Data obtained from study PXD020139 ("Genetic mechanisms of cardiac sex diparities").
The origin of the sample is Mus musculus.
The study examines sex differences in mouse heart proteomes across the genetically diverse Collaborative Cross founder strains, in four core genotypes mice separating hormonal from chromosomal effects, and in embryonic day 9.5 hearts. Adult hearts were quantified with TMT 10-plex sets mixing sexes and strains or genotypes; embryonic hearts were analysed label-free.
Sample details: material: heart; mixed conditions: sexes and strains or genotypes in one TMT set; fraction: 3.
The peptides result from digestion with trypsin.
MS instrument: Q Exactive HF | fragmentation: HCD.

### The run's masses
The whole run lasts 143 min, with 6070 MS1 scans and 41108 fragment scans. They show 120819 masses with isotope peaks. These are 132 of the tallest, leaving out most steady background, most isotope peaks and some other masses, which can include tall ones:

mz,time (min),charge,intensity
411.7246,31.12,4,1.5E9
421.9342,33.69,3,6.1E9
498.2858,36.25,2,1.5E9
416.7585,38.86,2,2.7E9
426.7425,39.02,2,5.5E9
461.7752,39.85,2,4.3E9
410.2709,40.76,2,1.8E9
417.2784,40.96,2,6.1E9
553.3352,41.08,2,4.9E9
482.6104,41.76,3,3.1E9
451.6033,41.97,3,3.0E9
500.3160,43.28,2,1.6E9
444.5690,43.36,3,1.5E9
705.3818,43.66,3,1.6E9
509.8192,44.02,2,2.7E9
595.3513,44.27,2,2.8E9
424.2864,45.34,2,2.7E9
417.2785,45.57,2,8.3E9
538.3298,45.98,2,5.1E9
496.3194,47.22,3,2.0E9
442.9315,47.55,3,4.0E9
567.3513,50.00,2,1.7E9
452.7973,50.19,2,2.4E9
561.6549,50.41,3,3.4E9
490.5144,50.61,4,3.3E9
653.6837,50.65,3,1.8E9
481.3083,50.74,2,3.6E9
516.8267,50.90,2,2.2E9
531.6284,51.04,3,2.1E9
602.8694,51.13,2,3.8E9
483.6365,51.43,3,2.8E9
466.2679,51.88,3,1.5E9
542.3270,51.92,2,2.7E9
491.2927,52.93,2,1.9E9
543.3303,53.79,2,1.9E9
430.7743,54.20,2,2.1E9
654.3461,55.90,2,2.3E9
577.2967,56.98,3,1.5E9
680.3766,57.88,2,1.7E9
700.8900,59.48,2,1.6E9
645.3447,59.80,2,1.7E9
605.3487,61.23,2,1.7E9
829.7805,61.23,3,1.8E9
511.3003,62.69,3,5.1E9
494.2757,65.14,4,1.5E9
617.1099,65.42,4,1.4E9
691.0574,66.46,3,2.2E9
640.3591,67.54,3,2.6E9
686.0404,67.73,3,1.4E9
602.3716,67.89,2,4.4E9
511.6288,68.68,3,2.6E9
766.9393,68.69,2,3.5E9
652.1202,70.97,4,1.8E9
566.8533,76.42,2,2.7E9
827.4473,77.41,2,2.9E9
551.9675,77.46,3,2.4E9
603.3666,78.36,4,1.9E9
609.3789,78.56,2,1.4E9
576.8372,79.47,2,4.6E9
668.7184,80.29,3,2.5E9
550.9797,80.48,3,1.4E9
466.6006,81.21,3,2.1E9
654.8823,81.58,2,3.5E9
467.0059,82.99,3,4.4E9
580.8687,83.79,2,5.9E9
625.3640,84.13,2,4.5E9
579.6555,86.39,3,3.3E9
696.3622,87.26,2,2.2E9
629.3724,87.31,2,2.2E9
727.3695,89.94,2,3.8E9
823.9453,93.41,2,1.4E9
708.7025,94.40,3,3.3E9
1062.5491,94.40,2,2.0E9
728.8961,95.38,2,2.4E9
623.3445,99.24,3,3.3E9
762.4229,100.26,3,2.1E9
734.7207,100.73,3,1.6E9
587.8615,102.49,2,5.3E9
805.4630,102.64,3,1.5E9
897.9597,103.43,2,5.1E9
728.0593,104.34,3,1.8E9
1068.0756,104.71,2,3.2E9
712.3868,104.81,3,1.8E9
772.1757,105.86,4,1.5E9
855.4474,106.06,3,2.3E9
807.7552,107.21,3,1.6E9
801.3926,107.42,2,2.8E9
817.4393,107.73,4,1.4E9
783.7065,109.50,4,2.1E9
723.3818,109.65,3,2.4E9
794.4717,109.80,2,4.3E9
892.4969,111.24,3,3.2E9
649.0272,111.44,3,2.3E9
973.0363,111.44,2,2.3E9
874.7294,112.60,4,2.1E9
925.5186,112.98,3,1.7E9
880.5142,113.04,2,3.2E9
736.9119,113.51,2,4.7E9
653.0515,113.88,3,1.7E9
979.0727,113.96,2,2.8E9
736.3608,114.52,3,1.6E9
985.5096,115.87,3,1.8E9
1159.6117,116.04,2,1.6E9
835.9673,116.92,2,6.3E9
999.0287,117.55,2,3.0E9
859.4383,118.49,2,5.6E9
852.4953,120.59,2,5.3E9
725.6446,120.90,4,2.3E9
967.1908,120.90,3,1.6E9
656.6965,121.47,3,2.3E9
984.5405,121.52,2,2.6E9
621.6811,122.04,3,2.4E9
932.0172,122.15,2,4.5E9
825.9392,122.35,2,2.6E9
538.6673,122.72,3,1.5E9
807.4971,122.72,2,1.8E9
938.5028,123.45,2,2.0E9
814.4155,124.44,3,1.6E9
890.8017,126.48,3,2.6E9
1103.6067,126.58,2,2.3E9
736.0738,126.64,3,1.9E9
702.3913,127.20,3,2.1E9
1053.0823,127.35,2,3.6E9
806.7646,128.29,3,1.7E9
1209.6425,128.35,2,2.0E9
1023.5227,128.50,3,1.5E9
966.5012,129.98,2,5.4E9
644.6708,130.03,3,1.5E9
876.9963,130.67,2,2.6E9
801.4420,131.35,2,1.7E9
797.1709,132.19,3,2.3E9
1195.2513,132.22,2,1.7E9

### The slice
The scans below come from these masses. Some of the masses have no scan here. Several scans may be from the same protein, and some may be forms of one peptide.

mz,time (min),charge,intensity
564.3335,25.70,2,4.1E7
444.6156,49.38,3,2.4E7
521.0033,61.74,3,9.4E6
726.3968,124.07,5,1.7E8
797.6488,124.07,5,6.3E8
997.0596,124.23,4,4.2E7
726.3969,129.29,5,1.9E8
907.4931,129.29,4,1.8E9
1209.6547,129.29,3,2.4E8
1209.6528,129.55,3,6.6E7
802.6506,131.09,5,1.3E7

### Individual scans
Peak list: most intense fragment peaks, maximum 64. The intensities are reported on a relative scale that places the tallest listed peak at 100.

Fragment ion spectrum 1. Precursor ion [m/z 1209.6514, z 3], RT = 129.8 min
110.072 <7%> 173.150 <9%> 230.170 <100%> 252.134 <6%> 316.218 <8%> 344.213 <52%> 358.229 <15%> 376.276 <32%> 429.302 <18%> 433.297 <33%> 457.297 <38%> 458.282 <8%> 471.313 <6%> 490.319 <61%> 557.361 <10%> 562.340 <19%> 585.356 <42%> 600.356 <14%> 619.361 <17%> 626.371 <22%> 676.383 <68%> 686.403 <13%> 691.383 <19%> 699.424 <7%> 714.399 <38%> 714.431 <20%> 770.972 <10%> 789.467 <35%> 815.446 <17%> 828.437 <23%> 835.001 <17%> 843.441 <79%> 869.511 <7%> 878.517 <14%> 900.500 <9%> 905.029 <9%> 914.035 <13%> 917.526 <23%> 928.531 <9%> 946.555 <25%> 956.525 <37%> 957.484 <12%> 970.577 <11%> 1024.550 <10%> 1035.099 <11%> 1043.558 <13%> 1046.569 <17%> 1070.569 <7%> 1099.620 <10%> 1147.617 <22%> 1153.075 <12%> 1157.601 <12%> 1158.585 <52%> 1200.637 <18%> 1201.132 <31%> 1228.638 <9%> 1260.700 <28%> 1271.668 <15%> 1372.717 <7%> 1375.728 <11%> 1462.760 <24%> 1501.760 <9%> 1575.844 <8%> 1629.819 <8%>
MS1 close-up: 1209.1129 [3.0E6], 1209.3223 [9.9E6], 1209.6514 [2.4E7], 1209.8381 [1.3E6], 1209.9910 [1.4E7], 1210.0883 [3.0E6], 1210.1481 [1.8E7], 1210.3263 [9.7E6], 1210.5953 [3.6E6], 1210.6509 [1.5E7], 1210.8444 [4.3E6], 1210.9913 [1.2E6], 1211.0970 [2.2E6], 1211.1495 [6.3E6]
Proposed sequence: (tmt)-QLEVEK(tmt)LELQSALEEAEASLEHEEGK(tmt) via the M+1 peak (99%)
From: Myosin-6 (Myh6, Q02566)
Matched peaks:
110.072 → imm(H)
230.170 → intact tag
358.229 → b1
376.276 → y1
433.297 → y2
471.313 → b2
562.340 → y3
600.356 → b3
691.383 → y4
699.424 → b4
714.431 → b8(2+)
770.972 → b9(2+)
828.437 → y5
835.001 → b10(2+)
869.511 → b11-18(2+)
878.517 → b11(2+)
905.029 → b12-18(2+)
914.035 → b12(2+)
957.484 → y6
970.577 → b13(2+)
1035.099 → b14(2+)
1070.569 → y7
1099.620 → b15(2+)
1157.601 → y8
1228.638 → y9

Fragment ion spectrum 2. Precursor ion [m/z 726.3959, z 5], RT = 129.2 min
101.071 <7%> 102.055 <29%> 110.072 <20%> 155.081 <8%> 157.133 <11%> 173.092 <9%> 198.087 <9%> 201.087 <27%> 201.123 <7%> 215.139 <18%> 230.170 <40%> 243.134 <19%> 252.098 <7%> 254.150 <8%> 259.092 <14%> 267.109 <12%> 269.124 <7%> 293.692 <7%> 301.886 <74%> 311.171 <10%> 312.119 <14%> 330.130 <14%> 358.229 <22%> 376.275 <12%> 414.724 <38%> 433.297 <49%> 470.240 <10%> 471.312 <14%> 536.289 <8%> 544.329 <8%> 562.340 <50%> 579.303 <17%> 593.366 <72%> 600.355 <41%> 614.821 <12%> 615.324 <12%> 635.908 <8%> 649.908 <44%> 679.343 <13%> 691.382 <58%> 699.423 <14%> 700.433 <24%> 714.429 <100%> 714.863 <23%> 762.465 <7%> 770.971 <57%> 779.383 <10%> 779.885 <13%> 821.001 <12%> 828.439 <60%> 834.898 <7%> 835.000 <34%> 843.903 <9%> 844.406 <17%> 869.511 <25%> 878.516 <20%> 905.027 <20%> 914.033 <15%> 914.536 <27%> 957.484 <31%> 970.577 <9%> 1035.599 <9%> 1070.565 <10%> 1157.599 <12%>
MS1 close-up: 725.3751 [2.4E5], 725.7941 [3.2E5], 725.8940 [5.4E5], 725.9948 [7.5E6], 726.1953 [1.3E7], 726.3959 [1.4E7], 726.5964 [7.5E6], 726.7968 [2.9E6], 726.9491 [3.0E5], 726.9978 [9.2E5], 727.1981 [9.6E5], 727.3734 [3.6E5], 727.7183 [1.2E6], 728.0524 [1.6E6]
Proposed sequence: (tmt)-QLEVEK(tmt)LELQSALEEAEASLEHEEGK(tmt) via the M+2 peak (99%)
From: Myosin-6 (Myh6, Q02566)
Matched peaks:
101.071 → imm(Q)
102.055 → imm(E)
110.072 → imm(H)
173.092 → EA-28 internal
201.087 → EA internal
201.123 → SL internal
215.139 → LE-28 internal
230.170 → intact tag
243.134 → LE internal
259.092 → EE internal
267.109 → EH internal
312.119 → EEA-18 internal
330.130 → EEA internal
358.229 → b1
376.275 → y1
414.724 → y5(2+)
433.297 → y2
470.240 → y6-18(2+)
471.312 → b2
544.329 → y3-18
562.340 → y3
579.303 → y8(2+)
593.366 → b6(2+)
600.355 → b3
614.821 → y9(2+)
615.324 → y9(2+) iso1
649.908 → b7(2+)
679.343 → y10(2+)
691.382 → y4
699.423 → b4
700.433 → b4 iso1
714.429 → b8(2+)
714.863 → y11(2+)
770.971 → b9(2+)
779.383 → y12(2+)
779.885 → y12(2+) iso1
828.439 → y5
834.898 → y13-18(2+)
835.000 → b10(2+)
843.903 → y13(2+)
844.406 → y13(2+) iso1
869.511 → b11-18(2+)
878.516 → b11(2+)
905.027 → b12-18(2+)
914.033 → b12(2+)
914.536 → b12(2+) iso1
957.484 → y6
970.577 → b13(2+)
1070.565 → y7
1157.599 → y8

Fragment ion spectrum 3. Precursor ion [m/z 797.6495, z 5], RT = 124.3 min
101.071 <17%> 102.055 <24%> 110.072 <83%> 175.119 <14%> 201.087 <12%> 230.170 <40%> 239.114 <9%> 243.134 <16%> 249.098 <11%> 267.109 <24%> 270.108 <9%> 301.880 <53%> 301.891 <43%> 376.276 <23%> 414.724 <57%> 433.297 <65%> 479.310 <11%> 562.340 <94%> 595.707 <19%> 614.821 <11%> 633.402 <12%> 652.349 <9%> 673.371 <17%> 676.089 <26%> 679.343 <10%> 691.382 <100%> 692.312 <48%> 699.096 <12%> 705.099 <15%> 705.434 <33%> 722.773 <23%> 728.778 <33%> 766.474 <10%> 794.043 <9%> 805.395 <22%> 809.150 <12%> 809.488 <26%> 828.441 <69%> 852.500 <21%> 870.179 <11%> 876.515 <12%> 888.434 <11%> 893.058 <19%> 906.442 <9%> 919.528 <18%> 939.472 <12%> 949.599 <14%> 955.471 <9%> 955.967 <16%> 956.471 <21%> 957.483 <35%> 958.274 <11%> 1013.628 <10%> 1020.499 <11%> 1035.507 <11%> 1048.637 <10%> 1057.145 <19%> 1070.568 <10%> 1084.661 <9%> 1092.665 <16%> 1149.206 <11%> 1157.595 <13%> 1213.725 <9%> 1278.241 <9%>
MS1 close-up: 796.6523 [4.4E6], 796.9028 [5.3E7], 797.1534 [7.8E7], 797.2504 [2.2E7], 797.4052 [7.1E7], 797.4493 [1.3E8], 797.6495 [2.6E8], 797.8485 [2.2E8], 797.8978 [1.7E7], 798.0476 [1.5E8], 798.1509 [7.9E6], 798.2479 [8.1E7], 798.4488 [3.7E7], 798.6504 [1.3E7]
Proposed sequence: (tmt)-K(tmt)QLEVEK(tmt)LELQSALEEAEASLEHEEGK(tmt) via the M+1 peak (99%)
From: Myosin-6 (Myh6, Q02566)
Matched peaks:
101.071 → imm(Q)
102.055 → imm(E)
110.072 → imm(H)
201.087 → EA internal
230.170 → intact tag
239.114 → EH-28 internal
243.134 → LE internal
249.098 → EH-18 internal
267.109 → EH internal
376.276 → y1
414.724 → y5(2+)
433.297 → y2
479.310 → b4(2+)
562.340 → y3
595.707 → b9(3+)
614.821 → y9(2+)
633.402 → b10(3+)
673.371 → y4-18
676.089 → b11(3+)
679.343 → y10(2+)
691.382 → y4
705.099 → b12(3+)
705.434 → b12(3+) iso1
728.778 → b13(3+)
766.474 → b14(3+)
794.043 → precursor-17(5+)
809.488 → b15(3+)
828.441 → y5
852.500 → b16(3+)
893.058 → b9(2+)
939.472 → y6-18
949.599 → b10(2+)
957.483 → y6
1013.628 → b11(2+)
1048.637 → b12-17(2+)
1057.145 → b12(2+)
1070.568 → y7
1092.665 → b13(2+)
1149.206 → b14(2+)
1157.595 → y8
1213.725 → b15(2+)
1278.241 → b16(2+)

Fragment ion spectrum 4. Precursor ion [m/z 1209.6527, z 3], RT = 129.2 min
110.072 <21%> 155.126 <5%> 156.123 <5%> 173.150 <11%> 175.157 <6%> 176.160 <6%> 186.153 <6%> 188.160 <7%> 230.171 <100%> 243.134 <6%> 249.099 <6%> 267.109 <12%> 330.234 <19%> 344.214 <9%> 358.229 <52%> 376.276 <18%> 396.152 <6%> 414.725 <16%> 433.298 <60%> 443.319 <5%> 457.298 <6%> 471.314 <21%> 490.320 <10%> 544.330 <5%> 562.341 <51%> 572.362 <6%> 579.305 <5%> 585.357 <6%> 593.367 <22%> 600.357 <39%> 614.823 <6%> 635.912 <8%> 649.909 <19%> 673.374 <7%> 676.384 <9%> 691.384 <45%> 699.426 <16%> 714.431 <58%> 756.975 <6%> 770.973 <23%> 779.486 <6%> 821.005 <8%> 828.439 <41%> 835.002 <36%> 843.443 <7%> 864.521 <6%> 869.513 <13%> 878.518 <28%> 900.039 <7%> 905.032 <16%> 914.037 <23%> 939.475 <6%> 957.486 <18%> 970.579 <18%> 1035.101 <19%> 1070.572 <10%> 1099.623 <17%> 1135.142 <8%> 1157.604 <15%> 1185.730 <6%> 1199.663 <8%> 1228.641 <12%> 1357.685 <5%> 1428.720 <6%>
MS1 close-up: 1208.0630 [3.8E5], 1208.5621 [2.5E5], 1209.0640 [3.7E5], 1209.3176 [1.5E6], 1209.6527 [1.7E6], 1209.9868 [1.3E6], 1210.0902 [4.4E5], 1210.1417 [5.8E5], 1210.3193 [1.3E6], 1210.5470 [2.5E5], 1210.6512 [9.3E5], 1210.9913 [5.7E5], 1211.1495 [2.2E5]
Proposed sequence: (tmt)-QLEVEK(tmt)LELQSALEEAEASLEHEEGK(tmt) via the M+1 peak (99%)
From: Myosin-6 (Myh6, Q02566)
Matched peaks:
110.072 → imm(H)
230.171 → intact tag
243.134 → LE internal
249.099 → EH-18 internal
267.109 → EH internal
330.234 → a1
358.229 → b1
376.276 → y1
396.152 → EHE internal
414.725 → y5(2+)
433.298 → y2
443.319 → a2
471.314 → b2
544.330 → y3-18
562.341 → y3
572.362 → a3
579.305 → y8(2+)
593.367 → b6(2+)
600.357 → b3
614.823 → y9(2+)
649.909 → b7(2+)
673.374 → y4-18
691.384 → y4
699.426 → b4
714.431 → b8(2+)
770.973 → b9(2+)
828.439 → y5
835.002 → b10(2+)
869.513 → b11-18(2+)
878.518 → b11(2+)
905.032 → b12-18(2+)
914.037 → b12(2+)
939.475 → y6-18
957.486 → y6
970.579 → b13(2+)
1035.101 → b14(2+)
1070.572 → y7
1099.623 → b15(2+)
1135.142 → b16(2+)
1157.604 → y8
1185.730 → b6
1199.663 → b17(2+)
1228.641 → y9
1357.685 → y10
1428.720 → y11

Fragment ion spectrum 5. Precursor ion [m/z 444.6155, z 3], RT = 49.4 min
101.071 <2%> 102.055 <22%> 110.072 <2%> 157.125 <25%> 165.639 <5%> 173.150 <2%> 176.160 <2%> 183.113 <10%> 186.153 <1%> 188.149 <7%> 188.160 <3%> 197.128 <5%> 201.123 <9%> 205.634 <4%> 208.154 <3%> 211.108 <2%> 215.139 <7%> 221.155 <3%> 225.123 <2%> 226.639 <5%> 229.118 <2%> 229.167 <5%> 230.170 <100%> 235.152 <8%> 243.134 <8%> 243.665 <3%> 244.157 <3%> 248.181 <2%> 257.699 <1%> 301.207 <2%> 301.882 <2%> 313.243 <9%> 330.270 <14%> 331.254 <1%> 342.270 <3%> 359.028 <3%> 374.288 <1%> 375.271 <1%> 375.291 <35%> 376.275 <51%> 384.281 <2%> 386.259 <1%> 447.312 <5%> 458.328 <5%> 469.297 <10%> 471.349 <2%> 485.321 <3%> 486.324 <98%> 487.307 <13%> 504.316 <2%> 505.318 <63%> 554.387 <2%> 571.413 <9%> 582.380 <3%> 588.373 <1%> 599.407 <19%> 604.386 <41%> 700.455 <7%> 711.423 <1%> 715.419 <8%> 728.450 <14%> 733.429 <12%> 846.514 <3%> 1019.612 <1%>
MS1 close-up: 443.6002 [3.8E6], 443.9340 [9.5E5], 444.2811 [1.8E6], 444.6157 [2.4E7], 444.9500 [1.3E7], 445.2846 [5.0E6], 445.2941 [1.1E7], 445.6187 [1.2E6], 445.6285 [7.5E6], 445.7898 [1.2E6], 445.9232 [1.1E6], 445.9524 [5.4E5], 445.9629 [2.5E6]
Proposed sequence: K(tmt)QLEVEK(tmt) (65%); alternatively (tmt)-KQLEVEK(tmt) (20%); alternatively other (15%)
Positional isomers that this scan does not fully resolve.
From: Myosin-6 (Myh6, Q02566), if the peptide is right
Matched peaks for the leading candidate:
101.071 → imm(Q)
102.055 → imm(E)
201.123 → EV-28 internal
211.108 → EV-18 internal
215.139 → LE-28 internal
225.123 → LE-18 internal
229.118 → EV internal
230.170 → intact tag
235.152 → b2-17(2+)
243.134 → LE internal
243.665 → b2(2+)
244.157 → y2-18(2+)
330.270 → a1
376.275 → y1
458.328 → a2
469.297 → b2-17
486.324 → b2
487.307 → y2-18
505.318 → y2
571.413 → a3
582.380 → b3-17
599.407 → b3
604.386 → y3
700.455 → a4
711.423 → b4-17
715.419 → y4-18
728.450 → b4
733.429 → y4
846.514 → y5

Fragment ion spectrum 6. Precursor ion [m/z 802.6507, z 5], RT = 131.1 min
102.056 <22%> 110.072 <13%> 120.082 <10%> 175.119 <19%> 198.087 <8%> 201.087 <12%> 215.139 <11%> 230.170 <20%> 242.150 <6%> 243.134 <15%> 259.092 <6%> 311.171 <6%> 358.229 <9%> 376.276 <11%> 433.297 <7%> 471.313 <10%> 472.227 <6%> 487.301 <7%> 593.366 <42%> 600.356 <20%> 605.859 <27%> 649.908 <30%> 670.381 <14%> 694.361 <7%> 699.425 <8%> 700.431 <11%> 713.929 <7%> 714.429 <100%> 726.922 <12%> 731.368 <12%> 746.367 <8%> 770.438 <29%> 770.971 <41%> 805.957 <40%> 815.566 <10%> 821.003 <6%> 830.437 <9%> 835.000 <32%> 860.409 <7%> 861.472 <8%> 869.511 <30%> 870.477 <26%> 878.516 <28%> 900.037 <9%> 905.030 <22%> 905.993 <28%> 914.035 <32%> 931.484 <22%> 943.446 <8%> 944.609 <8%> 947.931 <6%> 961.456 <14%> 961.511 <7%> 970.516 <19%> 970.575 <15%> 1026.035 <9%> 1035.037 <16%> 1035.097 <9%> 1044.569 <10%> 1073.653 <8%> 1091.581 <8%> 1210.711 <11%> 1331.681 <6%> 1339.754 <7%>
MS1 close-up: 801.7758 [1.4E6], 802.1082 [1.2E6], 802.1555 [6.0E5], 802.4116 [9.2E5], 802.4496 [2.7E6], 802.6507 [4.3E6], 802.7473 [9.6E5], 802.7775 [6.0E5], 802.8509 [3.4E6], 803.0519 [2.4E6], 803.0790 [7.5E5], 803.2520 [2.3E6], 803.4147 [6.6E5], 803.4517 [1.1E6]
Proposed sequence: (tmt)-QLEVEK(tmt)LELQSALEEAEASLEHEEGK(tmt)ILR via the M+1 peak (99%)
From: Myosin-6 (Myh6, Q02566)
Matched peaks:
102.056 → imm(E)
110.072 → imm(H)
175.119 → y1
201.087 → EA internal
215.139 → LE-28 internal
230.170 → intact tag
242.150 → LQ internal
243.134 → LE internal
259.092 → EE internal
358.229 → b1
471.313 → b2
593.366 → b6(2+)
600.356 → b3
605.859 → y8(2+)
649.908 → b7(2+)
670.381 → y9(2+)
699.425 → b4
700.431 → b4 iso1
714.429 → b8(2+)
726.922 → y10(2+)
770.438 → y11(2+)
770.971 → b9(2+)
805.957 → y12(2+)
815.566 → y5
835.000 → b10(2+)
861.472 → y13-18(2+)
869.511 → b11-18(2+)
870.477 → y13(2+)
878.516 → b11(2+)
905.030 → b12-18(2+)
905.993 → y14(2+)
914.035 → b12(2+)
944.609 → y6
961.511 → y15-18(2+)
970.516 → y15(2+)
970.575 → b13(2+)
1026.035 → y16-18(2+)
1035.037 → y16(2+)
1035.097 → b14(2+)
1073.653 → y7
1091.581 → y17(2+)
1210.711 → y8
1339.754 → y9

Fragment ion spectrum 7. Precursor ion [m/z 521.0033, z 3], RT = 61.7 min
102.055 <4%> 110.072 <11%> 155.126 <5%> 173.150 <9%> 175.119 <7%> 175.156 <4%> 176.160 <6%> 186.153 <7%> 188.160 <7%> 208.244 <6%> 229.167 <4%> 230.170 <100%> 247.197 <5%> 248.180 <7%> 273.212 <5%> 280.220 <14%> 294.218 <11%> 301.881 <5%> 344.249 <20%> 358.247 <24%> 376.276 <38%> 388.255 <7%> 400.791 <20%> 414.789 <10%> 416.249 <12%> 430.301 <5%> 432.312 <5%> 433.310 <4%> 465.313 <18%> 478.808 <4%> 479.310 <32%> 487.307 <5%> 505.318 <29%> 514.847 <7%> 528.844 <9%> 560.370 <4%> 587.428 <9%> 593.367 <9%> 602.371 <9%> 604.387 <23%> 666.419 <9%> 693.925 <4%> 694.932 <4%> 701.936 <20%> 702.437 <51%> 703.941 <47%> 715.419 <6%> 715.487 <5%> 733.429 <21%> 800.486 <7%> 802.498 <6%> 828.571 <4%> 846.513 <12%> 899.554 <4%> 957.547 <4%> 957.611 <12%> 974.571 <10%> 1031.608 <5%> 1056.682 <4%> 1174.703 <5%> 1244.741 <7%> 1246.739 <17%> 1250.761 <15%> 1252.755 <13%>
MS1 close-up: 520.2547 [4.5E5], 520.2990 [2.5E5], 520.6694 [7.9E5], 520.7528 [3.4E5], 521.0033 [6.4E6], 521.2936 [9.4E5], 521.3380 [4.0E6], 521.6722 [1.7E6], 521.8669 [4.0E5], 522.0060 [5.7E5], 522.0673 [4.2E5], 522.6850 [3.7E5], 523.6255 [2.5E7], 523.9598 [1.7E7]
Proposed sequence: (tmt)-K(tmt)QLEVEK(tmt) (99%)
From: Myosin-6 (Myh6, Q02566)
Matched peaks:
102.055 → imm(E)
230.170 → intact tag
294.218 → b1(2+)
358.247 → b2(2+)
376.276 → y1
414.789 → b3(2+)
479.310 → b4(2+)
487.307 → y2-18
505.318 → y2
528.844 → b5(2+)
587.428 → b1
593.367 → b6(2+)
604.387 → y3
715.419 → y4-18
715.487 → b2
733.429 → y4
828.571 → b3
846.513 → y5
957.547 → y6-17
957.611 → b4
974.571 → y6
1056.682 → b5

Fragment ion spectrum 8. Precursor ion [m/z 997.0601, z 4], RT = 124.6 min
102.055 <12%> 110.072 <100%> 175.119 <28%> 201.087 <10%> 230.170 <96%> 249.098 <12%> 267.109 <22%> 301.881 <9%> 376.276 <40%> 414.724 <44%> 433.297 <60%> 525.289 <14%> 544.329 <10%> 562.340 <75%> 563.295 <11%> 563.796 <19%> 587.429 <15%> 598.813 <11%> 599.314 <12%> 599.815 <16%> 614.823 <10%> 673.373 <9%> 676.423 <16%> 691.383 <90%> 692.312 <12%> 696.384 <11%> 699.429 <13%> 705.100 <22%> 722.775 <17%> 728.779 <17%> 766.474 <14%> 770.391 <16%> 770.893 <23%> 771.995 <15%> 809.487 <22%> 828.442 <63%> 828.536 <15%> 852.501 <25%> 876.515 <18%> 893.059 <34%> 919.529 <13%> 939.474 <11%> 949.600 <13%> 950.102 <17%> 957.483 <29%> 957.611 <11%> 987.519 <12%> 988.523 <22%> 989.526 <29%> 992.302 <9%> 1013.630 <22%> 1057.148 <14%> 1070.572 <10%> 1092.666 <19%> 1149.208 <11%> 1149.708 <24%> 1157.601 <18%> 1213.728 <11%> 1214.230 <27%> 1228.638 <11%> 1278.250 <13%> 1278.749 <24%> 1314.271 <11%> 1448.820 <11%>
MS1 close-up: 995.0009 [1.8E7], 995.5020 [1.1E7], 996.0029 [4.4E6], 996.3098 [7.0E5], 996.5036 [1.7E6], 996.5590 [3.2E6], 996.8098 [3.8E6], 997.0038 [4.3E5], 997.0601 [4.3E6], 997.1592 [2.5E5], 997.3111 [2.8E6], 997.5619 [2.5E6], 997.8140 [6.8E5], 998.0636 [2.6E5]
Proposed sequence: (tmt)-K(tmt)QLEVEK(tmt)LELQSALEEAEASLEHEEGK(tmt) via the M+2 peak (99%)
From: Myosin-6 (Myh6, Q02566)
Matched peaks:
102.055 → imm(E)
110.072 → imm(H)
201.087 → EA internal
230.170 → intact tag
249.098 → EH-18 internal
267.109 → EH internal
376.276 → y1
414.724 → y5(2+)
433.297 → y2
544.329 → y3-18
562.340 → y3
587.429 → b1
614.823 → y9(2+)
673.373 → y4-18
691.383 → y4
705.100 → b12(3+)
728.779 → b13(3+)
766.474 → b14(3+)
771.995 → b7(2+)
809.487 → b15(3+)
828.442 → y5
828.536 → b8(2+)
852.501 → b16(3+)
893.059 → b9(2+)
939.474 → y6-18
949.600 → b10(2+)
950.102 → b10(2+) iso1
957.483 → y6
957.611 → b4
992.302 → precursor-17(4+)
1013.630 → b11(2+)
1057.148 → b12(2+)
1070.572 → y7
1092.666 → b13(2+)
1149.208 → b14(2+)
1149.708 → b14(2+) iso1
1157.601 → y8
1213.728 → b15(2+)
1214.230 → b15(2+) iso1
1228.638 → y9
1278.250 → b16(2+)
1278.749 → b16(2+) iso1
1448.820 → b20-17(2+)

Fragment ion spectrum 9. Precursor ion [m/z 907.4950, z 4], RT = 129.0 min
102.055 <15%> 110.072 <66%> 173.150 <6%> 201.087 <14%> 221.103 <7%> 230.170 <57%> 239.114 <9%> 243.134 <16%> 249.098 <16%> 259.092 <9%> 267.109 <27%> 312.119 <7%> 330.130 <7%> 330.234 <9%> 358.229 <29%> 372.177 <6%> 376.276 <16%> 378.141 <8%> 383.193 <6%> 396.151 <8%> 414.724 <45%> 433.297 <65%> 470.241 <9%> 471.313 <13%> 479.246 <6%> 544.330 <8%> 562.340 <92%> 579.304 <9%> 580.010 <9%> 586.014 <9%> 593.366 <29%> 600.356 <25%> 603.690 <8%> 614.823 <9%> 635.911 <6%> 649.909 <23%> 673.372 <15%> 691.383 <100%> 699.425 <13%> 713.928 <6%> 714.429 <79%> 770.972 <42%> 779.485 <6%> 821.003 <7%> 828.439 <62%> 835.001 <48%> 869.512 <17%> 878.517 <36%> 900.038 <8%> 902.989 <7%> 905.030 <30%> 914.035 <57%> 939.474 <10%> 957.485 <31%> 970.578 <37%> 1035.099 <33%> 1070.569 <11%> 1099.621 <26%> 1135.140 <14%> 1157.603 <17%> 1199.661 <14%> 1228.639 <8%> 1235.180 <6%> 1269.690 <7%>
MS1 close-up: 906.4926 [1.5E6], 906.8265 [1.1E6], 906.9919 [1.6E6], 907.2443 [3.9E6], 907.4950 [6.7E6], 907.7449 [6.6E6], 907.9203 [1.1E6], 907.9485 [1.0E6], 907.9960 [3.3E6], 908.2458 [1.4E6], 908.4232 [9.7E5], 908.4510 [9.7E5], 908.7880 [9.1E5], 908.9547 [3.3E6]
Proposed sequence: (tmt)-QLEVEK(tmt)LELQSALEEAEASLEHEEGK(tmt) via the M+1 peak (99%)
From: Myosin-6 (Myh6, Q02566)
Matched peaks:
102.055 → imm(E)
110.072 → imm(H)
201.087 → EA internal
230.170 → intact tag
239.114 → EH-28 internal
243.134 → LE internal
249.098 → EH-18 internal
259.092 → EE internal
267.109 → EH internal
312.119 → EEA-18 internal
330.130 → EEA internal
330.234 → a1
358.229 → b1
372.177 → LEE internal
376.276 → y1
378.141 → EHE-18 internal
396.151 → EHE internal
414.724 → y5(2+)
433.297 → y2
470.241 → y6-18(2+)
471.313 → b2
479.246 → y6(2+)
544.330 → y3-18
562.340 → y3
579.304 → y8(2+)
593.366 → b6(2+)
600.356 → b3
614.823 → y9(2+)
649.909 → b7(2+)
673.372 → y4-18
691.383 → y4
699.425 → b4
714.429 → b8(2+)
770.972 → b9(2+)
828.439 → y5
835.001 → b10(2+)
869.512 → b11-18(2+)
878.517 → b11(2+)
902.989 → precursor-17(4+)
905.030 → b12-18(2+)
914.035 → b12(2+)
939.474 → y6-18
957.485 → y6
970.578 → b13(2+)
1035.099 → b14(2+)
1070.569 → y7
1099.621 → b15(2+)
1135.140 → b16(2+)
1157.603 → y8
1199.661 → b17(2+)
1228.639 → y9
1235.180 → b18(2+)
1269.690 → b19-18(2+)

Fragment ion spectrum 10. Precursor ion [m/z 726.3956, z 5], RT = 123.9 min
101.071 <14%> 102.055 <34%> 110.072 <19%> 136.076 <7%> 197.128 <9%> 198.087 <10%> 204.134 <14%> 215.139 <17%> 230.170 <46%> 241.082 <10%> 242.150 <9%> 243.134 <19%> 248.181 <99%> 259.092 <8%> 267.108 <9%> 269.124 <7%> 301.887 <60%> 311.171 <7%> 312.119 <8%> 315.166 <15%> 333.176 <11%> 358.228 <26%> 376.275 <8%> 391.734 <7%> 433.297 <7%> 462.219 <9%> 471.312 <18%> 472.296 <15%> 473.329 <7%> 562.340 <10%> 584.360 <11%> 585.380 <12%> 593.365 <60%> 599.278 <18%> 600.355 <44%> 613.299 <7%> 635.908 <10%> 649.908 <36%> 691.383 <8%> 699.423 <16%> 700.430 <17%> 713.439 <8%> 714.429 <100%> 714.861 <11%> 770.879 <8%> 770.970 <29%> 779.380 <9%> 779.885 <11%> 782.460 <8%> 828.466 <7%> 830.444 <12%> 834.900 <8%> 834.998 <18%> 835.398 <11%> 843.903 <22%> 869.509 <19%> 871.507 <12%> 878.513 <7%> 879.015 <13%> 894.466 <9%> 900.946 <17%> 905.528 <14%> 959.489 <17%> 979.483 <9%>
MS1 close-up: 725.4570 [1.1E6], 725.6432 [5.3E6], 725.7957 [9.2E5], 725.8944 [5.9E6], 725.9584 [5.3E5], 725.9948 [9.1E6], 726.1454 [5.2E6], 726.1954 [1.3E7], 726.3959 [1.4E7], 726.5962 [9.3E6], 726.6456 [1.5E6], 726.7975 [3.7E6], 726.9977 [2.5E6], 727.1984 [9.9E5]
Proposed sequence: (tmt)-QLEVEK(tmt)LELQSALEEAEASLEHEEGK(tmt) via the M+2 peak (99%)
From: Myosin-6 (Myh6, Q02566)
Matched peaks:
101.071 → imm(Q)
102.055 → imm(E)
110.072 → imm(H)
215.139 → LE-28 internal
230.170 → intact tag
241.082 → EE-18 internal
242.150 → LQ internal
243.134 → LE internal
259.092 → EE internal
267.108 → EH internal
358.228 → b1
376.275 → y1
433.297 → y2
471.312 → b2
562.340 → y3
584.360 → b6-18(2+)
593.365 → b6(2+)
600.355 → b3
649.908 → b7(2+)
691.383 → y4
699.423 → b4
700.430 → b4 iso1
714.429 → b8(2+)
714.861 → y11(2+)
770.970 → b9(2+)
779.380 → y12(2+)
779.885 → y12(2+) iso1
828.466 → b5
834.900 → y13-18(2+)
834.998 → b10(2+)
835.398 → y13-17(2+)
843.903 → y13(2+)
869.509 → b11-18(2+)
878.513 → b11(2+)
879.015 → b11(2+) iso1
905.528 → b12-17(2+)
979.483 → y16(2+)

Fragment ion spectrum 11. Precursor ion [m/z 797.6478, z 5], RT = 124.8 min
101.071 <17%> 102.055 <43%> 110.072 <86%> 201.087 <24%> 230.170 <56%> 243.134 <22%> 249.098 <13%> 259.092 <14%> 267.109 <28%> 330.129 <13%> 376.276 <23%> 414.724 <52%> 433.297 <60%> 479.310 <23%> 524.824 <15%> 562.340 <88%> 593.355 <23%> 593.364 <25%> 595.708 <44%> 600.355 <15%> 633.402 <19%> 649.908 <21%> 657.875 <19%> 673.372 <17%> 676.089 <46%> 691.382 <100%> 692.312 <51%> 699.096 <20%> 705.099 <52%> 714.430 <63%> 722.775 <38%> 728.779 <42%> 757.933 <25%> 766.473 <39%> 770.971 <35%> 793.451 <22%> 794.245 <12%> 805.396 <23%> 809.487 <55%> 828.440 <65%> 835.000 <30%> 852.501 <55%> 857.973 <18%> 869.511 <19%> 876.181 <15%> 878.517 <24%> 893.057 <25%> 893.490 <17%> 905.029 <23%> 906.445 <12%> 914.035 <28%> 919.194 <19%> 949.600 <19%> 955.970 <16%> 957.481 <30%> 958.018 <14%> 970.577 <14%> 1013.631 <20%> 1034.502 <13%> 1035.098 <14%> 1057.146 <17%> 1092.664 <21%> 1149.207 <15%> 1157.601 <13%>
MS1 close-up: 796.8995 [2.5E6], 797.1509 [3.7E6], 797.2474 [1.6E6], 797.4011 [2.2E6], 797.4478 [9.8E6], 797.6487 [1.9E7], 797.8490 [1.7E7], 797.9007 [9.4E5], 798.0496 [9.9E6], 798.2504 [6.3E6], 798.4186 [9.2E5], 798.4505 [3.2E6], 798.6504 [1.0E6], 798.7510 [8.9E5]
Proposed sequence: (tmt)-K(tmt)QLEVEK(tmt)LELQSALEEAEASLEHEEGK(tmt) via the M+1 peak (99%)
From: Myosin-6 (Myh6, Q02566)
Matched peaks:
101.071 → imm(Q)
102.055 → imm(E)
110.072 → imm(H)
201.087 → EA internal
230.170 → intact tag
243.134 → LE internal
249.098 → EH-18 internal
259.092 → EE internal
267.109 → EH internal
330.129 → EEA internal
376.276 → y1
414.724 → y5(2+)
433.297 → y2
479.310 → b4(2+)
562.340 → y3
593.364 → b6(2+)
595.708 → b9(3+)
633.402 → b10(3+)
673.372 → y4-18
676.089 → b11(3+)
691.382 → y4
705.099 → b12(3+)
728.779 → b13(3+)
766.473 → b14(3+)
809.487 → b15(3+)
828.440 → y5
852.501 → b16(3+)
876.181 → b17(3+)
893.057 → b9(2+)
919.194 → b18(3+)
949.600 → b10(2+)
957.481 → y6
1013.631 → b11(2+)
1034.502 → y17-18(2+)
1057.146 → b12(2+)
1092.664 → b13(2+)
1149.207 → b14(2+)
1157.601 → y8

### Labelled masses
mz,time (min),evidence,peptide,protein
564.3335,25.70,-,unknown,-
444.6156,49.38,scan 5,K(tmt)QLEVEK(tmt) (uncertain),"Myh6, if the peptide is right"
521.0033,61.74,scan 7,(tmt)-K(tmt)QLEVEK(tmt),Myh6
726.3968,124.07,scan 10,(tmt)-QLEVEK(tmt)LELQSALEEAEASLEHEEGK(tmt) via the M+2 peak,Myh6
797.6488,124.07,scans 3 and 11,(tmt)-K(tmt)QLEVEK(tmt)LELQSALEEAEASLEHEEGK(tmt) via the M+1 peak,Myh6
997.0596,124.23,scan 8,(tmt)-K(tmt)QLEVEK(tmt)LELQSALEEAEASLEHEEGK(tmt) via the M+2 peak,Myh6
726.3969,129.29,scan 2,(tmt)-QLEVEK(tmt)LELQSALEEAEASLEHEEGK(tmt) via the M+2 peak,Myh6
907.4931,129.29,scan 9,(tmt)-QLEVEK(tmt)LELQSALEEAEASLEHEEGK(tmt) via the M+1 peak,Myh6
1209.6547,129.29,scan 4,(tmt)-QLEVEK(tmt)LELQSALEEAEASLEHEEGK(tmt) via the M+1 peak,Myh6
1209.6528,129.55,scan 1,(tmt)-QLEVEK(tmt)LELQSALEEAEASLEHEEGK(tmt) via the M+1 peak,Myh6
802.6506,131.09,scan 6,(tmt)-QLEVEK(tmt)LELQSALEEAEASLEHEEGK(tmt)ILR via the M+1 peak,Myh6

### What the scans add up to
- Scans 1, 2, 3, 4, 6, 7, 8, 9, 10 and 11: 4 peptides of Myosin-6 (Myh6, Q02566). These scans cover residues 1533-1562 of its 1938 residues. Scan 5 may belong here too.